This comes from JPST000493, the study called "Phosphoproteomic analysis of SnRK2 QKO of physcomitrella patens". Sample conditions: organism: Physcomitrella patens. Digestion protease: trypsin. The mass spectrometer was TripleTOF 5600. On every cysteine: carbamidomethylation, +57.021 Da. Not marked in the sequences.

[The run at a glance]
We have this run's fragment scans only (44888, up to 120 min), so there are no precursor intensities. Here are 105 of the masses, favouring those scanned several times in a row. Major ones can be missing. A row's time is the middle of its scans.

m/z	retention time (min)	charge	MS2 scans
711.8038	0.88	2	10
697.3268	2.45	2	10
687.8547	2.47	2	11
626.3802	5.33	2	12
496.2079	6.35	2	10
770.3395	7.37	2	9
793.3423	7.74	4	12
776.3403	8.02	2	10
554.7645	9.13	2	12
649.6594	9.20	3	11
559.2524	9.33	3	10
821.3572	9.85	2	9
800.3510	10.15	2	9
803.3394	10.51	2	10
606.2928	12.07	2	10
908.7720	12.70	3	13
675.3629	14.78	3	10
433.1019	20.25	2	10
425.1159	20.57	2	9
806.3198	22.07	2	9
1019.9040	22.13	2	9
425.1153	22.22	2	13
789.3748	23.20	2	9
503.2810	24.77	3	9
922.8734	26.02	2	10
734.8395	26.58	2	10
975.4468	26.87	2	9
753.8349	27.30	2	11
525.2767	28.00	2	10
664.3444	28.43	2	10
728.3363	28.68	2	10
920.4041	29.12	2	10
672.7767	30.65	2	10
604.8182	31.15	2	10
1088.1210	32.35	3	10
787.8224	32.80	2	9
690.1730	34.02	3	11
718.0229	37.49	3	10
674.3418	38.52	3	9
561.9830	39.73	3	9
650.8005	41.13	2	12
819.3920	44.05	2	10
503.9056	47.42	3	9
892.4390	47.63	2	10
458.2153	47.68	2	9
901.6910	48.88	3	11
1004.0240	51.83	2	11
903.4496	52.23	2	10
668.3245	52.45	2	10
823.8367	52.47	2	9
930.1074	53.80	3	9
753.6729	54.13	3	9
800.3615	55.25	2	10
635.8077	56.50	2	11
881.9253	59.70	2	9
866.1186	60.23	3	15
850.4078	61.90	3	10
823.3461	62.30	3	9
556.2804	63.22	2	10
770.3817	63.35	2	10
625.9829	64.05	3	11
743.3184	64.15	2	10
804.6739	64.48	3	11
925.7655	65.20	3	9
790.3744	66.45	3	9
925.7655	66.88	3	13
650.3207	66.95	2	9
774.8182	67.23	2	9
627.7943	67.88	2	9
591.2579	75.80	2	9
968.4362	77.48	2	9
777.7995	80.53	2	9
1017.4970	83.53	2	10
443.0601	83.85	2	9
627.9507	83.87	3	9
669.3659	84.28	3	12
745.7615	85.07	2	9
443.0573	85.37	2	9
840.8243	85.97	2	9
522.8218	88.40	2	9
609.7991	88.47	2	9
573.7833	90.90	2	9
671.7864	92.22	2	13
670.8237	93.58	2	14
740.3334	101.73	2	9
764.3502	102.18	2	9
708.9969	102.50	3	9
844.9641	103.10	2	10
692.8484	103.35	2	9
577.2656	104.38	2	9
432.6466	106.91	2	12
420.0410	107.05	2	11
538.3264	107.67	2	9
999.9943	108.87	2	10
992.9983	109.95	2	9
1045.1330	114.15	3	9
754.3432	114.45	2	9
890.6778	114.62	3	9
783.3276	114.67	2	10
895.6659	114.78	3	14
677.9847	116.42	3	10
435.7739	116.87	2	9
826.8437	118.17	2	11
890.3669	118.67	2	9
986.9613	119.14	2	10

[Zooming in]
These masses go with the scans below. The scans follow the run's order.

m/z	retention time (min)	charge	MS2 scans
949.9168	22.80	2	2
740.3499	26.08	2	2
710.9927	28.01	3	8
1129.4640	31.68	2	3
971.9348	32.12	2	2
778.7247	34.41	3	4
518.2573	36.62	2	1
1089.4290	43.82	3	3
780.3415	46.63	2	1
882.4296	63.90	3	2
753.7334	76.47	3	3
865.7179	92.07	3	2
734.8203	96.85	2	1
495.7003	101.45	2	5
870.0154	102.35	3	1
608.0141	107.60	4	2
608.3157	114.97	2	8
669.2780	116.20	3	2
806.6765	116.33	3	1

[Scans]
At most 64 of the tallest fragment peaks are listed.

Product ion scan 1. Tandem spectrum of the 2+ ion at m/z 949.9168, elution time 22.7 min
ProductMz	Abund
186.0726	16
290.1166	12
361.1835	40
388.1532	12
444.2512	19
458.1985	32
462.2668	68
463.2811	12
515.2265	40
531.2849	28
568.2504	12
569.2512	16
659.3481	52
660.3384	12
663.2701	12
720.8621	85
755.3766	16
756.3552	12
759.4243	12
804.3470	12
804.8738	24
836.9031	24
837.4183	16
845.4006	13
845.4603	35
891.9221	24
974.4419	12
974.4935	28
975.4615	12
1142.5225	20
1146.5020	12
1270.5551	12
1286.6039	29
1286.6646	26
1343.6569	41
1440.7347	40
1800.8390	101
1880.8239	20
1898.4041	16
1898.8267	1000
Possible peptides:
1. AGYS(ph)PGPSQESVQGLADR: secure
Peak identities:
ion	m/z
y3	361.18
b5-H3PO4	458.20
b6-H3PO4	515.23
y5	531.28
y6	659.35
y14²⁺	720.86
y15-H3PO4²⁺	755.38
y15²⁺	804.35
y16-H3PO4²⁺	836.90
y8	845.46
y9	974.49
b12-H3PO4	1142.52
b13-H3PO4	1270.56
y13	1343.66
y14	1440.73
precursor	1898.83

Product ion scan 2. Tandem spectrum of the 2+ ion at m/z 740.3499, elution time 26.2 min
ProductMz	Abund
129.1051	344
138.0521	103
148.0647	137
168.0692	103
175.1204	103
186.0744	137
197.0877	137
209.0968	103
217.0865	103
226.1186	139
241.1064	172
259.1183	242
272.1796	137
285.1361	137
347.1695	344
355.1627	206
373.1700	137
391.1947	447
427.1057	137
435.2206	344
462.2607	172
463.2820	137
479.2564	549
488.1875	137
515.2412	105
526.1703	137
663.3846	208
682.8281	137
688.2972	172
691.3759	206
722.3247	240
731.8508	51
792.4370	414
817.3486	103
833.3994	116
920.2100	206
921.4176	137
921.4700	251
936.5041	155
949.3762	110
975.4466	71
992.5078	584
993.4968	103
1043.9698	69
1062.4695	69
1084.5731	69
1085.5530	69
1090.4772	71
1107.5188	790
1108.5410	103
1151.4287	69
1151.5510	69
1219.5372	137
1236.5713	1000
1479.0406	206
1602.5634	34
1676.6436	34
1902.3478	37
Possible peptides:
1. DKEDAEEFLVER: secure
Peak identities:
ion	m/z
y1	175.12
b2-H2O	226.12
b3-H2O	355.16
b3	373.17
y5	663.38
y11²⁺	682.83
precursor-NH3²⁺	731.85
y6	792.44
y7	921.47
y8	992.51
y9	1107.52
y10-NH3	1219.54
y10	1236.57

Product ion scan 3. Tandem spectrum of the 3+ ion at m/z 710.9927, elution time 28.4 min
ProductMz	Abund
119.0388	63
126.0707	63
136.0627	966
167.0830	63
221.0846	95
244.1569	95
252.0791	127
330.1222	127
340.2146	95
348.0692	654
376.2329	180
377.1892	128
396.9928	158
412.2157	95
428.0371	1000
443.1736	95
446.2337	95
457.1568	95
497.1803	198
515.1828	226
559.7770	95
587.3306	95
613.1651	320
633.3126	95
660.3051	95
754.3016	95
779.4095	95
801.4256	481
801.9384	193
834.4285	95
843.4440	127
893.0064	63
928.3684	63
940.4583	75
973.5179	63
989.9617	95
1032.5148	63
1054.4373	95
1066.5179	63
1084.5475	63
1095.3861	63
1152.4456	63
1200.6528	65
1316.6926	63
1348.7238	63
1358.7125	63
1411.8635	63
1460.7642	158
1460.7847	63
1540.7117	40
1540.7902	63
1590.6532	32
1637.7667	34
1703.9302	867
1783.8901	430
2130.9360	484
Possible peptides: unassigned

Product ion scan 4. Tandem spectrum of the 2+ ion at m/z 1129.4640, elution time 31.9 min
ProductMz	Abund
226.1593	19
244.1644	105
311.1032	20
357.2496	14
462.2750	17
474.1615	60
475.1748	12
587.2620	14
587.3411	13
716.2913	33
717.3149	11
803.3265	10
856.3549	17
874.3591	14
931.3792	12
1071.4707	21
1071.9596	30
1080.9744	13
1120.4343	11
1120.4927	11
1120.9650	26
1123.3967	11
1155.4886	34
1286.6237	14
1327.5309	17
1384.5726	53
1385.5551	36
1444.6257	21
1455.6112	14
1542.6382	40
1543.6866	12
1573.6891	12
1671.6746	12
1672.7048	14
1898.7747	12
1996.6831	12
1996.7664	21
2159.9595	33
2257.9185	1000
Possible peptides:
1. M(ox)YYLESAGGDGDQTS(ph)ETIPK: uncertain
2. M(ox)YYLESAGGDGDQT(ph)SETIPK: outside chance
These differ only in where the modification sits.
Peak identities (best match):
ion	m/z
y2	244.16
b2	311.10
y3	357.25
b3	474.16
b4	587.26
y5	587.34
b5	716.29
b6	803.33
b7-H2O	856.35
b7	874.36
b8	931.38
precursor-NH3²⁺	1120.97
y10	1155.49
y12	1327.53
y13	1384.57
b13-H2O	1385.56
y14	1455.61
y15	1542.64
y16-H3PO4	1573.69
y16	1671.67
b18-H2O	1996.77
precursor	2257.92

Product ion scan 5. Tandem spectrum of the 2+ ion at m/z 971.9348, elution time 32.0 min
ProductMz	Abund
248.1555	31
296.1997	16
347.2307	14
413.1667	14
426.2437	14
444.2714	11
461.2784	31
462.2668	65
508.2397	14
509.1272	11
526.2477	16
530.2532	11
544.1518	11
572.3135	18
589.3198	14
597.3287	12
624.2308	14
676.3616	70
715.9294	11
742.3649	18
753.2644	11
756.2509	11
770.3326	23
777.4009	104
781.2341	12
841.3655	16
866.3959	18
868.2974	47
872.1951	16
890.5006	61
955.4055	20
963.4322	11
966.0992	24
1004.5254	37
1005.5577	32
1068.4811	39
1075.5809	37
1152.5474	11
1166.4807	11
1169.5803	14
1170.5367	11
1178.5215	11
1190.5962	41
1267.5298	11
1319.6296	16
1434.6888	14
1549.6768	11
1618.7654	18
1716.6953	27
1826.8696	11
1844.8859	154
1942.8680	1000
Possible peptides:
1. LLS(ph)DDEDANLTSQNVTK: secure
Peak identities:
ion	m/z
b3-H3PO4	296.20
y3	347.23
y4	461.28
b5-H3PO4	526.25
y5-NH3	572.31
y5	589.32
b5	624.23
y6	676.36
b6	753.26
b7-H3PO4	770.33
y7	777.40
b8-H3PO4	841.37
y16-H3PO4²⁺	866.40
b7	868.30
y8	890.50
b9-H3PO4	955.41
precursor-NH3²⁺	963.43
y9	1004.53
b10-H3PO4	1068.48
y10	1075.58
b10	1166.48
y11	1190.60
b11	1267.53
y12	1319.63
y13	1434.69
y14	1549.68
y15	1716.70
precursor	1942.87

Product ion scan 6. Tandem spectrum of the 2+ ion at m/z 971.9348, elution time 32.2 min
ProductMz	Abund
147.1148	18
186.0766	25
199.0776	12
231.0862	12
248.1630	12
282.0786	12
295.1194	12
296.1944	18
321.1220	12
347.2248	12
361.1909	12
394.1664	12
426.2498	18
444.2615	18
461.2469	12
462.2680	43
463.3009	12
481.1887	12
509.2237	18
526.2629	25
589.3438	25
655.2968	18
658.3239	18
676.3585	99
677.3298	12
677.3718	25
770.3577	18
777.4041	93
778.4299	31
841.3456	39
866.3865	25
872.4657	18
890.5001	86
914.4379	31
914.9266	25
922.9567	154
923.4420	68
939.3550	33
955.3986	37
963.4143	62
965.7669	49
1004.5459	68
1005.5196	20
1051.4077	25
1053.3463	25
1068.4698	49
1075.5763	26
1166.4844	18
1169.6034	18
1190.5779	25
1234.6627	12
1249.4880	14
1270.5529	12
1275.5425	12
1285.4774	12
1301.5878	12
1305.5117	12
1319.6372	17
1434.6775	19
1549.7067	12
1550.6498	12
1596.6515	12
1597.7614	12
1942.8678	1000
Same precursor as scan 5 and at about the same time. Recurring here: scan 5's y7, y8, y9, y10, y11, y12, y13 and y14.
Possible peptides:
1. LLS(ph)DDEDANLTSQNVTK: secure
Peak identities:
ion	m/z
y1	147.11
y2	248.16
b3-H3PO4	296.19
y3	347.22
b3	394.17
b6-H3PO4	655.30
y6	676.36
y7	777.40
b8-H3PO4	841.35
y8	890.50
precursor-H3PO4²⁺	922.96
b9-H3PO4	955.40
precursor-NH3²⁺	963.41
y9	1004.55
b10-H3PO4	1068.47
y10	1075.58
b10	1166.48
y11	1190.58
b11-H2O	1249.49
y12	1319.64
y13	1434.68
y14	1549.71
b14	1596.65
b15-H3PO4	1597.76
precursor	1942.87

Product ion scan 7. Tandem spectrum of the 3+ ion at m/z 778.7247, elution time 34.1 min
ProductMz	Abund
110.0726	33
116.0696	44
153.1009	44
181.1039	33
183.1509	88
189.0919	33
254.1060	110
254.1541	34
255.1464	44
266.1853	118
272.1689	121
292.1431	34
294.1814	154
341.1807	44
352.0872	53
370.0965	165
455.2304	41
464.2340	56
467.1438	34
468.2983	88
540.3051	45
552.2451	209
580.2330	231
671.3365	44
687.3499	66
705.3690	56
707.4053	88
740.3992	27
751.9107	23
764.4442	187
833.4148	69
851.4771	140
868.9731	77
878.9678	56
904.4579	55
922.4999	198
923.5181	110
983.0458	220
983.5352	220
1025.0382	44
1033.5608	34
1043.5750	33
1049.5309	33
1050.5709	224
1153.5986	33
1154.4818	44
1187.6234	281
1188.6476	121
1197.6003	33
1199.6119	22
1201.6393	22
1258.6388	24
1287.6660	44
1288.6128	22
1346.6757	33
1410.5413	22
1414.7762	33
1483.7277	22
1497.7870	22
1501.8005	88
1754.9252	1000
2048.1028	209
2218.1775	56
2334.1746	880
Possible peptides:
1. S(ph)TTPIPGVSNLHQASGPAAPVPR: uncertain
2. STT(ph)PIPGVSNLHQASGPAAPVPR: uncertain
3. ST(ph)TPIPGVSNLHQASGPAAPVPR: outside chance
These differ only in where the modification sits.
Peak identities (best match):
ion	m/z
immonium H	110.07
y2-NH3	255.15
y2	272.17
int. PVP	294.18
int. PGVS	341.18
b3-H2O	352.09
b3	370.10
y4	468.30
a5	552.25
b5	580.23
y8	764.44
y9	851.48
y18-H2O²⁺	868.97
y10	922.50
y20²⁺	983.05
y21-NH3²⁺	1025.04
y21²⁺	1033.56
y11	1050.57
y12	1187.62
y14	1414.78
y15	1501.80
y18	1754.93
y21-H2O	2048.10
precursor	2334.17

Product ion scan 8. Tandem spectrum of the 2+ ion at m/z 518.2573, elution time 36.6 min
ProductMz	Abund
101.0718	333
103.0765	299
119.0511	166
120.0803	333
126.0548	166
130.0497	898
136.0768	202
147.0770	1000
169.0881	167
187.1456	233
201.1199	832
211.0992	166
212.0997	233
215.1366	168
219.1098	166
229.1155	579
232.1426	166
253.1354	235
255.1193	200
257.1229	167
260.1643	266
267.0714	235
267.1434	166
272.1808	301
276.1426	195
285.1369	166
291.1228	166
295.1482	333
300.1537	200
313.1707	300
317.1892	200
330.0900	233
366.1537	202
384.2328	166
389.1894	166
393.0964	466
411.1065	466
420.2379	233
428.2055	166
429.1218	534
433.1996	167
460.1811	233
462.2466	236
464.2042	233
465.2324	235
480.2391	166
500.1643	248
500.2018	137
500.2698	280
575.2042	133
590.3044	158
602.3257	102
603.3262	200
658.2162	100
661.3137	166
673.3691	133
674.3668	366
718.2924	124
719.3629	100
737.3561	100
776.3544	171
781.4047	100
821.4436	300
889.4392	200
Possible peptides:
1. DLAQQYGIQ: secure
Peak identities:
ion	m/z
immonium Q	101.07
y1-NH3	130.05
immonium Y	136.08
y1	147.08
a2	201.12
b2	229.12
y2	260.16
b3	300.15
b4	428.21
y4	480.24
b7	776.35
b8	889.44

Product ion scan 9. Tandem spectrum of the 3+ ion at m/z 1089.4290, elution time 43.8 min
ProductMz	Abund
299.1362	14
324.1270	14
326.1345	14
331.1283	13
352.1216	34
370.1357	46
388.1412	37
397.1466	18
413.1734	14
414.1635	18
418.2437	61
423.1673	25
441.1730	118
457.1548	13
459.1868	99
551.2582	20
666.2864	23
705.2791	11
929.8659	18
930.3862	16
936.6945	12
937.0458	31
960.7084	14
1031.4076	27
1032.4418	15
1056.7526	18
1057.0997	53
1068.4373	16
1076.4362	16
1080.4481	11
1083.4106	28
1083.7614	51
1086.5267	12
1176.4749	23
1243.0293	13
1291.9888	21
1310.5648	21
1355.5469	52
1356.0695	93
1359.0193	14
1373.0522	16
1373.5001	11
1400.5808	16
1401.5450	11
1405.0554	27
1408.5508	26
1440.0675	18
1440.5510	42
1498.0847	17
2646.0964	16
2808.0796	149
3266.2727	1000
Possible peptides:
1. GGGTDAPEDDAEEEEEARPS(ph)ISYDDM(ox)WAK: favoured
2. GGGTDAPEDDAEEEEEARPSIS(ph)YDDM(ox)WAK: outside chance
These differ only in where the modification sits.
Peak identities (best match):
ion	m/z
b5-H2O	370.14
b5	388.14
b6-H2O	441.17
int. PEDD	457.15
b6	459.19
y4	551.26
y5	666.29
b18²⁺	929.87
y8	1031.41
precursor-H3PO4³⁺	1056.75
y17²⁺	1076.44
precursor-H2O³⁺	1083.41
precursor-NH3³⁺	1083.76
y19²⁺	1176.47
b24-H2O²⁺	1291.99
y11-H3PO4	1310.56
y23-H3PO4²⁺	1355.55
b14	1373.50
y11	1408.55
y24²⁺	1440.07
y23	2808.08
precursor	3266.27

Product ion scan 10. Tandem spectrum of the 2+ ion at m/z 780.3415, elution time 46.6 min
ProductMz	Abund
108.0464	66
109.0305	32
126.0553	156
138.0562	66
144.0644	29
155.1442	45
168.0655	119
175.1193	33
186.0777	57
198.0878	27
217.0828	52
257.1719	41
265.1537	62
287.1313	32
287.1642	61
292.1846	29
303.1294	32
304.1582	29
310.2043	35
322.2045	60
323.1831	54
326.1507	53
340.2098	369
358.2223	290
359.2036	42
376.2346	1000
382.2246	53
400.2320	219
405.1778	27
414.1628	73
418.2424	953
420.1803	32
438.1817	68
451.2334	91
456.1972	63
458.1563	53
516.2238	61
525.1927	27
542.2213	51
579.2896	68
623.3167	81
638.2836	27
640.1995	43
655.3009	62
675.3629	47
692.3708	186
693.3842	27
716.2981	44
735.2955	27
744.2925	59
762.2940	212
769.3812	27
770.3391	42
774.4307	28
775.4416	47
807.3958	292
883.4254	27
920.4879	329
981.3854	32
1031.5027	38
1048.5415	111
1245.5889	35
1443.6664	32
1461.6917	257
Possible peptides:
1. SES(ph)QQLDLQFER: secure
Peak identities:
ion	m/z
y1	175.12
b2	217.08
y2-NH3	287.13
y2	304.16
int. QFE	405.18
b4-H3PO4	414.16
y3	451.23
b5-H3PO4	542.22
y4	579.29
y10-H3PO4²⁺	623.32
b5	640.20
b6-H3PO4	655.30
y5	692.37
b7-H3PO4	770.34
y6	807.40
b8-H3PO4	883.43
y7	920.49
b8	981.39
y8-NH3	1031.50
y8	1048.54

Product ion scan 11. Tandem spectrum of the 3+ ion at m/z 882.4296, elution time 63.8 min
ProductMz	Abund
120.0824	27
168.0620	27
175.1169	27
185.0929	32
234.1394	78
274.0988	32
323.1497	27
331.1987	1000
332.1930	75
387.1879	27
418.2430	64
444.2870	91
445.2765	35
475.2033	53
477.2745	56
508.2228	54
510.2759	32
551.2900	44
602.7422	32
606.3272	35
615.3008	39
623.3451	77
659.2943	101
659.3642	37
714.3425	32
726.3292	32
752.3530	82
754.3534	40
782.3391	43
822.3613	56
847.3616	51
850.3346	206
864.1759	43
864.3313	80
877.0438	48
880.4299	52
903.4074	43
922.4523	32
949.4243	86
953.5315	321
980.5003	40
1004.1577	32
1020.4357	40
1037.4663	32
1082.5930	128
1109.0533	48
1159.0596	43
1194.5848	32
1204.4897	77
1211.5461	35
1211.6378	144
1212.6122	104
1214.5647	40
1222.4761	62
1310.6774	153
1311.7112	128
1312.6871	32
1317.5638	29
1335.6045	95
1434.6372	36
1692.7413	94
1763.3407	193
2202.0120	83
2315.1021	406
Possible peptides:
1. S(ph)PKDDQVVADSIVEEPQNGIIPSK: probable
Peak identities:
ion	m/z
int. PS	185.09
y3	331.20
int. ADSI	387.19
y4	444.29
b8²⁺	475.20
y9²⁺	477.27
b11-H2O²⁺	602.74
y11²⁺	606.33
b12-H2O²⁺	659.29
b7-H3PO4	752.35
b14²⁺	782.34
b7	850.33
b9-H3PO4	922.45
y9	953.53
b9	1020.44
y10	1082.59
b21-H3PO4²⁺	1109.05
y11-NH3	1194.58
b11-H2O	1204.49
y11	1211.64
b11	1222.48
y12	1310.68
b12-H2O	1317.56
b12	1335.60
b13	1434.64
b15	1692.74
b20	2202.01
b21	2315.10

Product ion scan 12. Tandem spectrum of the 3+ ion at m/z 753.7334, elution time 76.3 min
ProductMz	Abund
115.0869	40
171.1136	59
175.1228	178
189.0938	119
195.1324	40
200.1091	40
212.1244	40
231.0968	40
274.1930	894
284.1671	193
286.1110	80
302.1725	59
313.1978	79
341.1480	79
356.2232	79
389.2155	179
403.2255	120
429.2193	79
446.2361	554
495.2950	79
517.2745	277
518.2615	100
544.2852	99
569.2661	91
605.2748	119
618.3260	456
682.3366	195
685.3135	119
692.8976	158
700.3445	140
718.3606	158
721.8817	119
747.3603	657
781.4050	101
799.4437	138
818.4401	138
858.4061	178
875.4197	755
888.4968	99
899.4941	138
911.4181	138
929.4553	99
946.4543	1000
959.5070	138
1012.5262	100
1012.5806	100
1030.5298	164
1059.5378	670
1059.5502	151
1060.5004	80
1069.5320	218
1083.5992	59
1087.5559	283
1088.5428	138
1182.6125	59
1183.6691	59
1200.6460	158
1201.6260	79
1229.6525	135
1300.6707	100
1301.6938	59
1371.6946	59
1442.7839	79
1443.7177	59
Possible peptides:
1. STLTDSLVAAAGIIAQETAGDVR: secure
Peak identities:
ion	m/z
int. VA	171.11
int. ET	231.10
b3	302.17
y3	389.22
b4	403.23
y4	446.24
y5	517.27
b6	605.27
y6	618.33
b7-H2O	700.34
b7	718.36
y15²⁺	721.88
y7	747.36
y8-NH3	858.41
y8	875.42
y9	946.45
b10	959.51
b11-H2O	1012.53
b11	1030.53
y10	1059.54
b12-H2O	1069.53
b12	1087.56
b13	1200.65
y12	1229.65
y13	1300.67
y15	1442.78

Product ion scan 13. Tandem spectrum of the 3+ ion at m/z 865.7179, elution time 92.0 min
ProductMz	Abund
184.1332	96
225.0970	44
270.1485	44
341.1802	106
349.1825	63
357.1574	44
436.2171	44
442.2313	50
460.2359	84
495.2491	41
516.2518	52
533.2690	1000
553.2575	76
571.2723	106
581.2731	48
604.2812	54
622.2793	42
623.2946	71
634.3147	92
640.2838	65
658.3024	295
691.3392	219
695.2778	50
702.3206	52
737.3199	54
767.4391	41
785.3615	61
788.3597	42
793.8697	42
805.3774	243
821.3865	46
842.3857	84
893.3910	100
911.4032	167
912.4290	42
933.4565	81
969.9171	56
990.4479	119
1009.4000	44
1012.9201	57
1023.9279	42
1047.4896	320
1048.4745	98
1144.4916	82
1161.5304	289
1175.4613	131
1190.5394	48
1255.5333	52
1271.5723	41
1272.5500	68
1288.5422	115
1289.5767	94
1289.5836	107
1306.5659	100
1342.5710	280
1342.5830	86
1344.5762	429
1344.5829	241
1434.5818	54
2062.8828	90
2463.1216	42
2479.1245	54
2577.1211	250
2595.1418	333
Possible peptides:
1. TPAATESPSS(ph)PSLQNGGQNGTPSSSR: probable
2. TPAATESPS(ph)SPSLQNGGQNGTPSSSR: outside chance
These differ only in where the modification sits.
Peak identities (best match):
ion	m/z
b3	270.15
b4	341.18
y3	349.18
y4	436.22
b5	442.23
y5	533.27
b6-H2O	553.26
b6	571.27
y12²⁺	581.27
y6	634.31
b7-H2O	640.28
b7	658.30
y7	691.34
y16-NH3²⁺	785.36
y8-NH3	788.36
y16²⁺	793.87
y8	805.38
b9	842.39
b10-H3PO4	911.40
y9	933.46
y10	990.45
b10	1009.40
y20²⁺	1012.92
y11	1047.49
y12-NH3	1144.49
y12	1161.53
b12-H2O	1175.46
y13-H2O	1271.57
y13-NH3	1272.55
b13-H2O	1288.54
y13	1289.58
b13	1306.57
b21	2062.88
precursor	2595.14

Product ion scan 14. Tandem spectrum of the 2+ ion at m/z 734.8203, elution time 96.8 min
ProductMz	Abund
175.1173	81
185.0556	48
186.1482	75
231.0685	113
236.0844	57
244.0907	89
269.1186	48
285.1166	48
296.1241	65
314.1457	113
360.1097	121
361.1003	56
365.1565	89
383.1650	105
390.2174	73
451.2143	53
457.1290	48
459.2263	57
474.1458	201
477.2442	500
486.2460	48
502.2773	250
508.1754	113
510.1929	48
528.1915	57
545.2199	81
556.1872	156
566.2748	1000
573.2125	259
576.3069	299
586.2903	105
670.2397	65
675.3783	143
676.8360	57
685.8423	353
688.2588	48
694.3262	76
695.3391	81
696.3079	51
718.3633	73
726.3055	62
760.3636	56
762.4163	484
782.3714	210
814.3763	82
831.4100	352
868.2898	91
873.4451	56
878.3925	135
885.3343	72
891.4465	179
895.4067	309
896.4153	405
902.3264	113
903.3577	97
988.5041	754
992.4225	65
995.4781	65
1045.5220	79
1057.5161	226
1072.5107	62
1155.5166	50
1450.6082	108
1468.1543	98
Possible peptides:
1. AGANS(ph)PESVVSSQR: probable
Peak identities:
ion	m/z
y1	175.12
b4	314.15
b5-H3PO4	383.17
y4-H2O	459.23
y4	477.24
y9-NH3²⁺	486.25
y5	576.31
y11-H3PO4²⁺	586.29
y6	675.38
precursor-H3PO4²⁺	685.84
b8-H3PO4	696.31
precursor-NH3²⁺	726.31
y7	762.42
y8-H2O	873.45
y8	891.45
y9	988.50
b10	992.42
y10-H3PO4	1057.52
y10	1155.52
Another precursor seems to contribute: DDENVNSQPFM(ox)R, 2+, precursor 734.31. Ions: b4 474.15, y4 566.27, b5 573.21, y7 895.41

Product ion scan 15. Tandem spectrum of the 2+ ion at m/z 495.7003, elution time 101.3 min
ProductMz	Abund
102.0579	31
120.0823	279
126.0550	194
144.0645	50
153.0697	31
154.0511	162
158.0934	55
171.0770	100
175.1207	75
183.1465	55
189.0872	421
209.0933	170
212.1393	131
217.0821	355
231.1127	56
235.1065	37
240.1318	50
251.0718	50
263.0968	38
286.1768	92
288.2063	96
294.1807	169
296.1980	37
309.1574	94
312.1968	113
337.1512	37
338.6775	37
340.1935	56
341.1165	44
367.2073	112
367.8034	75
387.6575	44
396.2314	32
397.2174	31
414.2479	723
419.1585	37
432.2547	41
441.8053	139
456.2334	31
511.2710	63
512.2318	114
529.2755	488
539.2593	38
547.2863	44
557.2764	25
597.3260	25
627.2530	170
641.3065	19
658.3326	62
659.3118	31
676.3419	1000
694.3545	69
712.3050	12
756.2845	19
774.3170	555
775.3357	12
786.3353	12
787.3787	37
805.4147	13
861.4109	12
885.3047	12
Possible peptides:
1. SEFDGS(ph)LR: secure
Peak identities:
ion	m/z
immonium F	120.08
y1-NH3	158.09
y1	175.12
a2	189.09
b2	217.08
y2	288.21
y6-H3PO4²⁺	338.68
y6²⁺	387.66
y4-H3PO4	414.25
y4	512.23
y5-H3PO4	529.28
y5	627.25
y6-H3PO4	676.34
y6	774.32

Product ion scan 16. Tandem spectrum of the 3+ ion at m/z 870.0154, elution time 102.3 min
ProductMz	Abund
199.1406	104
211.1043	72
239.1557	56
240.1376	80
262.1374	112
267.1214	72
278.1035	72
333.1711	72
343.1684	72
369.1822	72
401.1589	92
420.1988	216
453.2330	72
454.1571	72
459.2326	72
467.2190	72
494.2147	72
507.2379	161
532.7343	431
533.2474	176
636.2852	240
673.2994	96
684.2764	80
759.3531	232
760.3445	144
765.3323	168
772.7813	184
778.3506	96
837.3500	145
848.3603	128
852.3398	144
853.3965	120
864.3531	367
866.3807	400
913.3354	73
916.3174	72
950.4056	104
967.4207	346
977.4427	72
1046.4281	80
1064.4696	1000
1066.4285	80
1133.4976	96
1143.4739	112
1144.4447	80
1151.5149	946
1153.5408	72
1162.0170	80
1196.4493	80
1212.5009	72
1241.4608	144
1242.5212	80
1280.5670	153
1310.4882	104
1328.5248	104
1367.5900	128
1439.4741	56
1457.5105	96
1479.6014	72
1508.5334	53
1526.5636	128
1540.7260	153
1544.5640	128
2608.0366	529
Possible peptides:
1. AVGEDSTVS(ph)ADESESPTTEESSADK: probable
2. AVGEDS(ph)TVSADESESPTTEESSADK: outside chance
3. AVGEDST(ph)VSADESESPTTEESSADK: outside chance
These differ only in where the modification sits.
Peak identities (best match):
ion	m/z
y2	262.14
y3	333.17
y5	507.24
y10²⁺	532.73
y6	636.29
b8	759.35
y7	765.33
precursor-H3PO4³⁺	837.35
y8-H2O	848.36
precursor-NH3³⁺	864.35
y8	866.38
y9-NH3	950.41
y9	967.42
y10	1064.47
y11-H2O	1133.50
b12-H3PO4	1143.47
y11	1151.51
b12	1241.46
y12	1280.57
b13-H2O	1310.49
y13	1367.59
b14	1457.51
y14-NH3	1479.60
b15-H2O	1526.56
b15	1544.56
precursor	2608.04

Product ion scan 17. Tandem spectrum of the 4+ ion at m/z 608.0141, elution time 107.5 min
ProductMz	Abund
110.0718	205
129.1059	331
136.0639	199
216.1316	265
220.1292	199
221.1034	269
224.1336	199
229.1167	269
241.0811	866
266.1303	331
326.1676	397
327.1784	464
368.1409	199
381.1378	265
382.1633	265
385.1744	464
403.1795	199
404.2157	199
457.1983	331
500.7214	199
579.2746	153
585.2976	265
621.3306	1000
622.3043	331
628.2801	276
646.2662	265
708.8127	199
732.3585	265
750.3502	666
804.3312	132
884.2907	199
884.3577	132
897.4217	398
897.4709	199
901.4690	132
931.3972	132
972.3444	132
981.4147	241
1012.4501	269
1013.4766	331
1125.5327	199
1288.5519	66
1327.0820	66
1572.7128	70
Possible peptides:
1. HQHSSS(ph)LDGSTSLDFEGSDSKK: outside chance
2. HQHS(ph)SSLDGSTSLDFEGSDSKK: outside chance
3. HQHSS(ph)SLDGSTSLDFEGSDSKK: outside chance
4. HQHSSSLDGS(ph)TSLDFEGSDSKK: outside chance
These differ only in where the modification sits.
Peak identities (best match):
ion	m/z
immonium H	110.07
b3-H2O	385.17
b3	403.18
b6-H3PO4	646.27
y7	750.35
y8	897.42
b9-H3PO4	931.40
b8	972.34
y9	1012.45
y10	1125.53
y15	1572.71

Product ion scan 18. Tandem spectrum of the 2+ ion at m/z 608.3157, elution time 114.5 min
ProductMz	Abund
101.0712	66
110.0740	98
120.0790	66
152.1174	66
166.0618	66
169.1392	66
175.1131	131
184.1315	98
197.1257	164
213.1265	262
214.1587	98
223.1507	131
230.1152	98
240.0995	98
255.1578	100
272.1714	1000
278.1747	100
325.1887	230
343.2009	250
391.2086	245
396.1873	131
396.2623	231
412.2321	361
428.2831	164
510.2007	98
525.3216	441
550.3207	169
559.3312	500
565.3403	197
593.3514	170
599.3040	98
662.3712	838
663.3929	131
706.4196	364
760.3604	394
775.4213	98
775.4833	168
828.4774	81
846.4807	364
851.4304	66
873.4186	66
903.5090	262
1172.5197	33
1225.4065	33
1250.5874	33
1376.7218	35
Possible peptides:
1. LTQIHIAS(ph)PR: secure
Peak identities:
ion	m/z
immonium Q	101.07
immonium H	110.07
b2-H2O	197.13
int. TQ	230.12
y2	272.17
b3-H2O	325.19
b3	343.20
y4-H3PO4	412.23
y4	510.20
y5-H3PO4	525.32
precursor-H3PO4²⁺	559.33
b5	593.35
precursor-H2O²⁺	599.30
y6-H3PO4	662.37
b6	706.42
y6	760.36
b8-H3PO4	846.48
y7	873.42
y8-H3PO4	903.51

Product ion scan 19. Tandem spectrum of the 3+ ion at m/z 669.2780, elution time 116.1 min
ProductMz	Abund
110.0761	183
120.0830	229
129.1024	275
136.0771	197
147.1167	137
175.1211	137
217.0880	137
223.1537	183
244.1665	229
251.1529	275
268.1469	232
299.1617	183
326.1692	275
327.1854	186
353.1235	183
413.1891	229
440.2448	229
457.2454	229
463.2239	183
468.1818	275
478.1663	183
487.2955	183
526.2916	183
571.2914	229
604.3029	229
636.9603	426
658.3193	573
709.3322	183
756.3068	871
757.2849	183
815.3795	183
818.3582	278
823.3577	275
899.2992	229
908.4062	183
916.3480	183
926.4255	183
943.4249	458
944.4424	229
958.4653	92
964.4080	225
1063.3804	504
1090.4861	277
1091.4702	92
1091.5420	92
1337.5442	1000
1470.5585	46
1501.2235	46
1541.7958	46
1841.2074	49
Possible peptides:
1. FQHLSNSEFCSNSGS(ph)PK: probable
Peak identities:
ion	m/z
y1-H2O	129.10
y2	244.17
b3	413.19
y4	468.18
y7-H3PO4	658.32
b6-H2O	709.33
y8-NH3	899.30
b8	943.42
y9	1063.38
b9	1090.49
b11	1337.54

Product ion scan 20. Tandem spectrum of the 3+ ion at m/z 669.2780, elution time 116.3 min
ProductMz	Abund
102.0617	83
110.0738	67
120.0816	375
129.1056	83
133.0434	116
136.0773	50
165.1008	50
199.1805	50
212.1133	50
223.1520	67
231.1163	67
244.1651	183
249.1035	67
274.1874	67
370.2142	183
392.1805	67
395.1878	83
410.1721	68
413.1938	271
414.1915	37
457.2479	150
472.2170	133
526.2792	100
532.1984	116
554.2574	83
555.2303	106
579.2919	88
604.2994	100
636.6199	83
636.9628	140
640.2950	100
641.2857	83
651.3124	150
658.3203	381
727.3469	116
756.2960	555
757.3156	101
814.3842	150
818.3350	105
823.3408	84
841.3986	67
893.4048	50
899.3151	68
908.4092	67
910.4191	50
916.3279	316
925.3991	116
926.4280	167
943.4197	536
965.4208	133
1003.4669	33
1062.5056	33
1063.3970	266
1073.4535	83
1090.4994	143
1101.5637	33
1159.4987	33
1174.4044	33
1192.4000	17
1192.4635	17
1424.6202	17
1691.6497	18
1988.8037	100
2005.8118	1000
The same precursor as scan 19 and at about the same time. The peaks in common include scan 19's b3, b8, b9, y2 and y9.
Possible peptides:
1. FQHLSNSEFCSNSGS(ph)PK: probable
Peak identities:
ion	m/z
immonium H	110.07
immonium F	120.08
immonium C(cam)	133.04
y2	244.17
y4-H3PO4	370.21
b3-H2O	395.19
b3	413.19
y5-H3PO4	457.25
b8²⁺	472.22
b4	526.28
y9²⁺	532.20
precursor-H3PO4³⁺	636.62
y7-H3PO4	658.32
b6	727.35
y7	756.30
b7	814.38
y8-H3PO4	818.34
y8	916.33
b8-H2O	925.40
b8	943.42
y9-H3PO4	965.42
a9	1062.51
y9	1063.40
b9-NH3	1073.45
b9	1090.50
y10-H2O	1174.40
precursor	2005.81

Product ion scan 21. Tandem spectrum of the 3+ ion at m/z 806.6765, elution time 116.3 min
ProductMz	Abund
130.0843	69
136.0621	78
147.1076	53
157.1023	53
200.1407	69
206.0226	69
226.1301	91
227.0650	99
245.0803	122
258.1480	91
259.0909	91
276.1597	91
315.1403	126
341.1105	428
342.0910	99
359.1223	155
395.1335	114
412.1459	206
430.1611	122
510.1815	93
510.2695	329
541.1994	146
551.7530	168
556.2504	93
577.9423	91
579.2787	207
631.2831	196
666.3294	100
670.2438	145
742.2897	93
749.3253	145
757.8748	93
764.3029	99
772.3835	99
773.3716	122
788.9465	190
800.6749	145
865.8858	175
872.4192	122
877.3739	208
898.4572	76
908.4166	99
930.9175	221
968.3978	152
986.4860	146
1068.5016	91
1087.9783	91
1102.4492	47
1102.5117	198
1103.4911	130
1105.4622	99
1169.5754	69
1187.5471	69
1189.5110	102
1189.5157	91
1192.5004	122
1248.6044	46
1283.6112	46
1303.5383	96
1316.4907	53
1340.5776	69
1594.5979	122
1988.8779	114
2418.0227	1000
Possible peptides:
1. EDNAEEANLENSPQLSS(ph)PHEK: favoured
2. EDNAEEANLENSPQLS(ph)SPHEK: outside chance
These differ only in where the modification sits.
Peak identities (best match):
ion	m/z
y1-NH3	130.08
b2-H2O	227.07
b2	245.08
y2-H2O	258.15
y2	276.16
b3-H2O	341.11
b3-NH3	342.09
b3	359.12
b4-H2O	412.15
b4	430.16
y4	510.27
b5-H2O	541.20
y9²⁺	551.75
y5-H3PO4	579.28
y6-H3PO4	666.33
b6-H2O	670.24
y6	764.30
y13²⁺	773.37
precursor-H2O³⁺	800.67
y15²⁺	865.89
y7	877.37
b9-H2O	968.40
y9	1102.51
y10	1189.52
y17	1988.88
precursor	2418.02

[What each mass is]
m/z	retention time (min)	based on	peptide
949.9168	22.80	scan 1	AGYS(ph)PGPSQESVQGLADR
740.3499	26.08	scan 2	DKEDAEEFLVER
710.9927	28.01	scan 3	not assigned
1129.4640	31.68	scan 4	M(ox)YYLESAGGDGDQTS(ph)ETIPK (site uncertain)
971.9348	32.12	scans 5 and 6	LLS(ph)DDEDANLTSQNVTK
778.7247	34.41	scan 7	S(ph)TTPIPGVSNLHQASGPAAPVPR (site uncertain)
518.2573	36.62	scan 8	DLAQQYGIQ
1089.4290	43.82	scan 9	GGGTDAPEDDAEEEEEARPS(ph)ISYDDM(ox)WAK (site uncertain)
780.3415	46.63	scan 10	SES(ph)QQLDLQFER
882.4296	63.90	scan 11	S(ph)PKDDQVVADSIVEEPQNGIIPSK
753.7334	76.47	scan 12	STLTDSLVAAAGIIAQETAGDVR
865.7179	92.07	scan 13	TPAATESPSS(ph)PSLQNGGQNGTPSSSR (site uncertain)
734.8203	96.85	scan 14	AGANS(ph)PESVVSSQR
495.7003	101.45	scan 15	SEFDGS(ph)LR
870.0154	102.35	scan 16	AVGEDSTVS(ph)ADESESPTTEESSADK (site uncertain)
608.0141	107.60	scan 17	HQHSSS(ph)LDGSTSLDFEGSDSKK (site uncertain)
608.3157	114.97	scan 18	LTQIHIAS(ph)PR
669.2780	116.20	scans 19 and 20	FQHLSNSEFCSNSGS(ph)PK
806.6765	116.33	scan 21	EDNAEEANLENSPQLSS(ph)PHEK (site uncertain)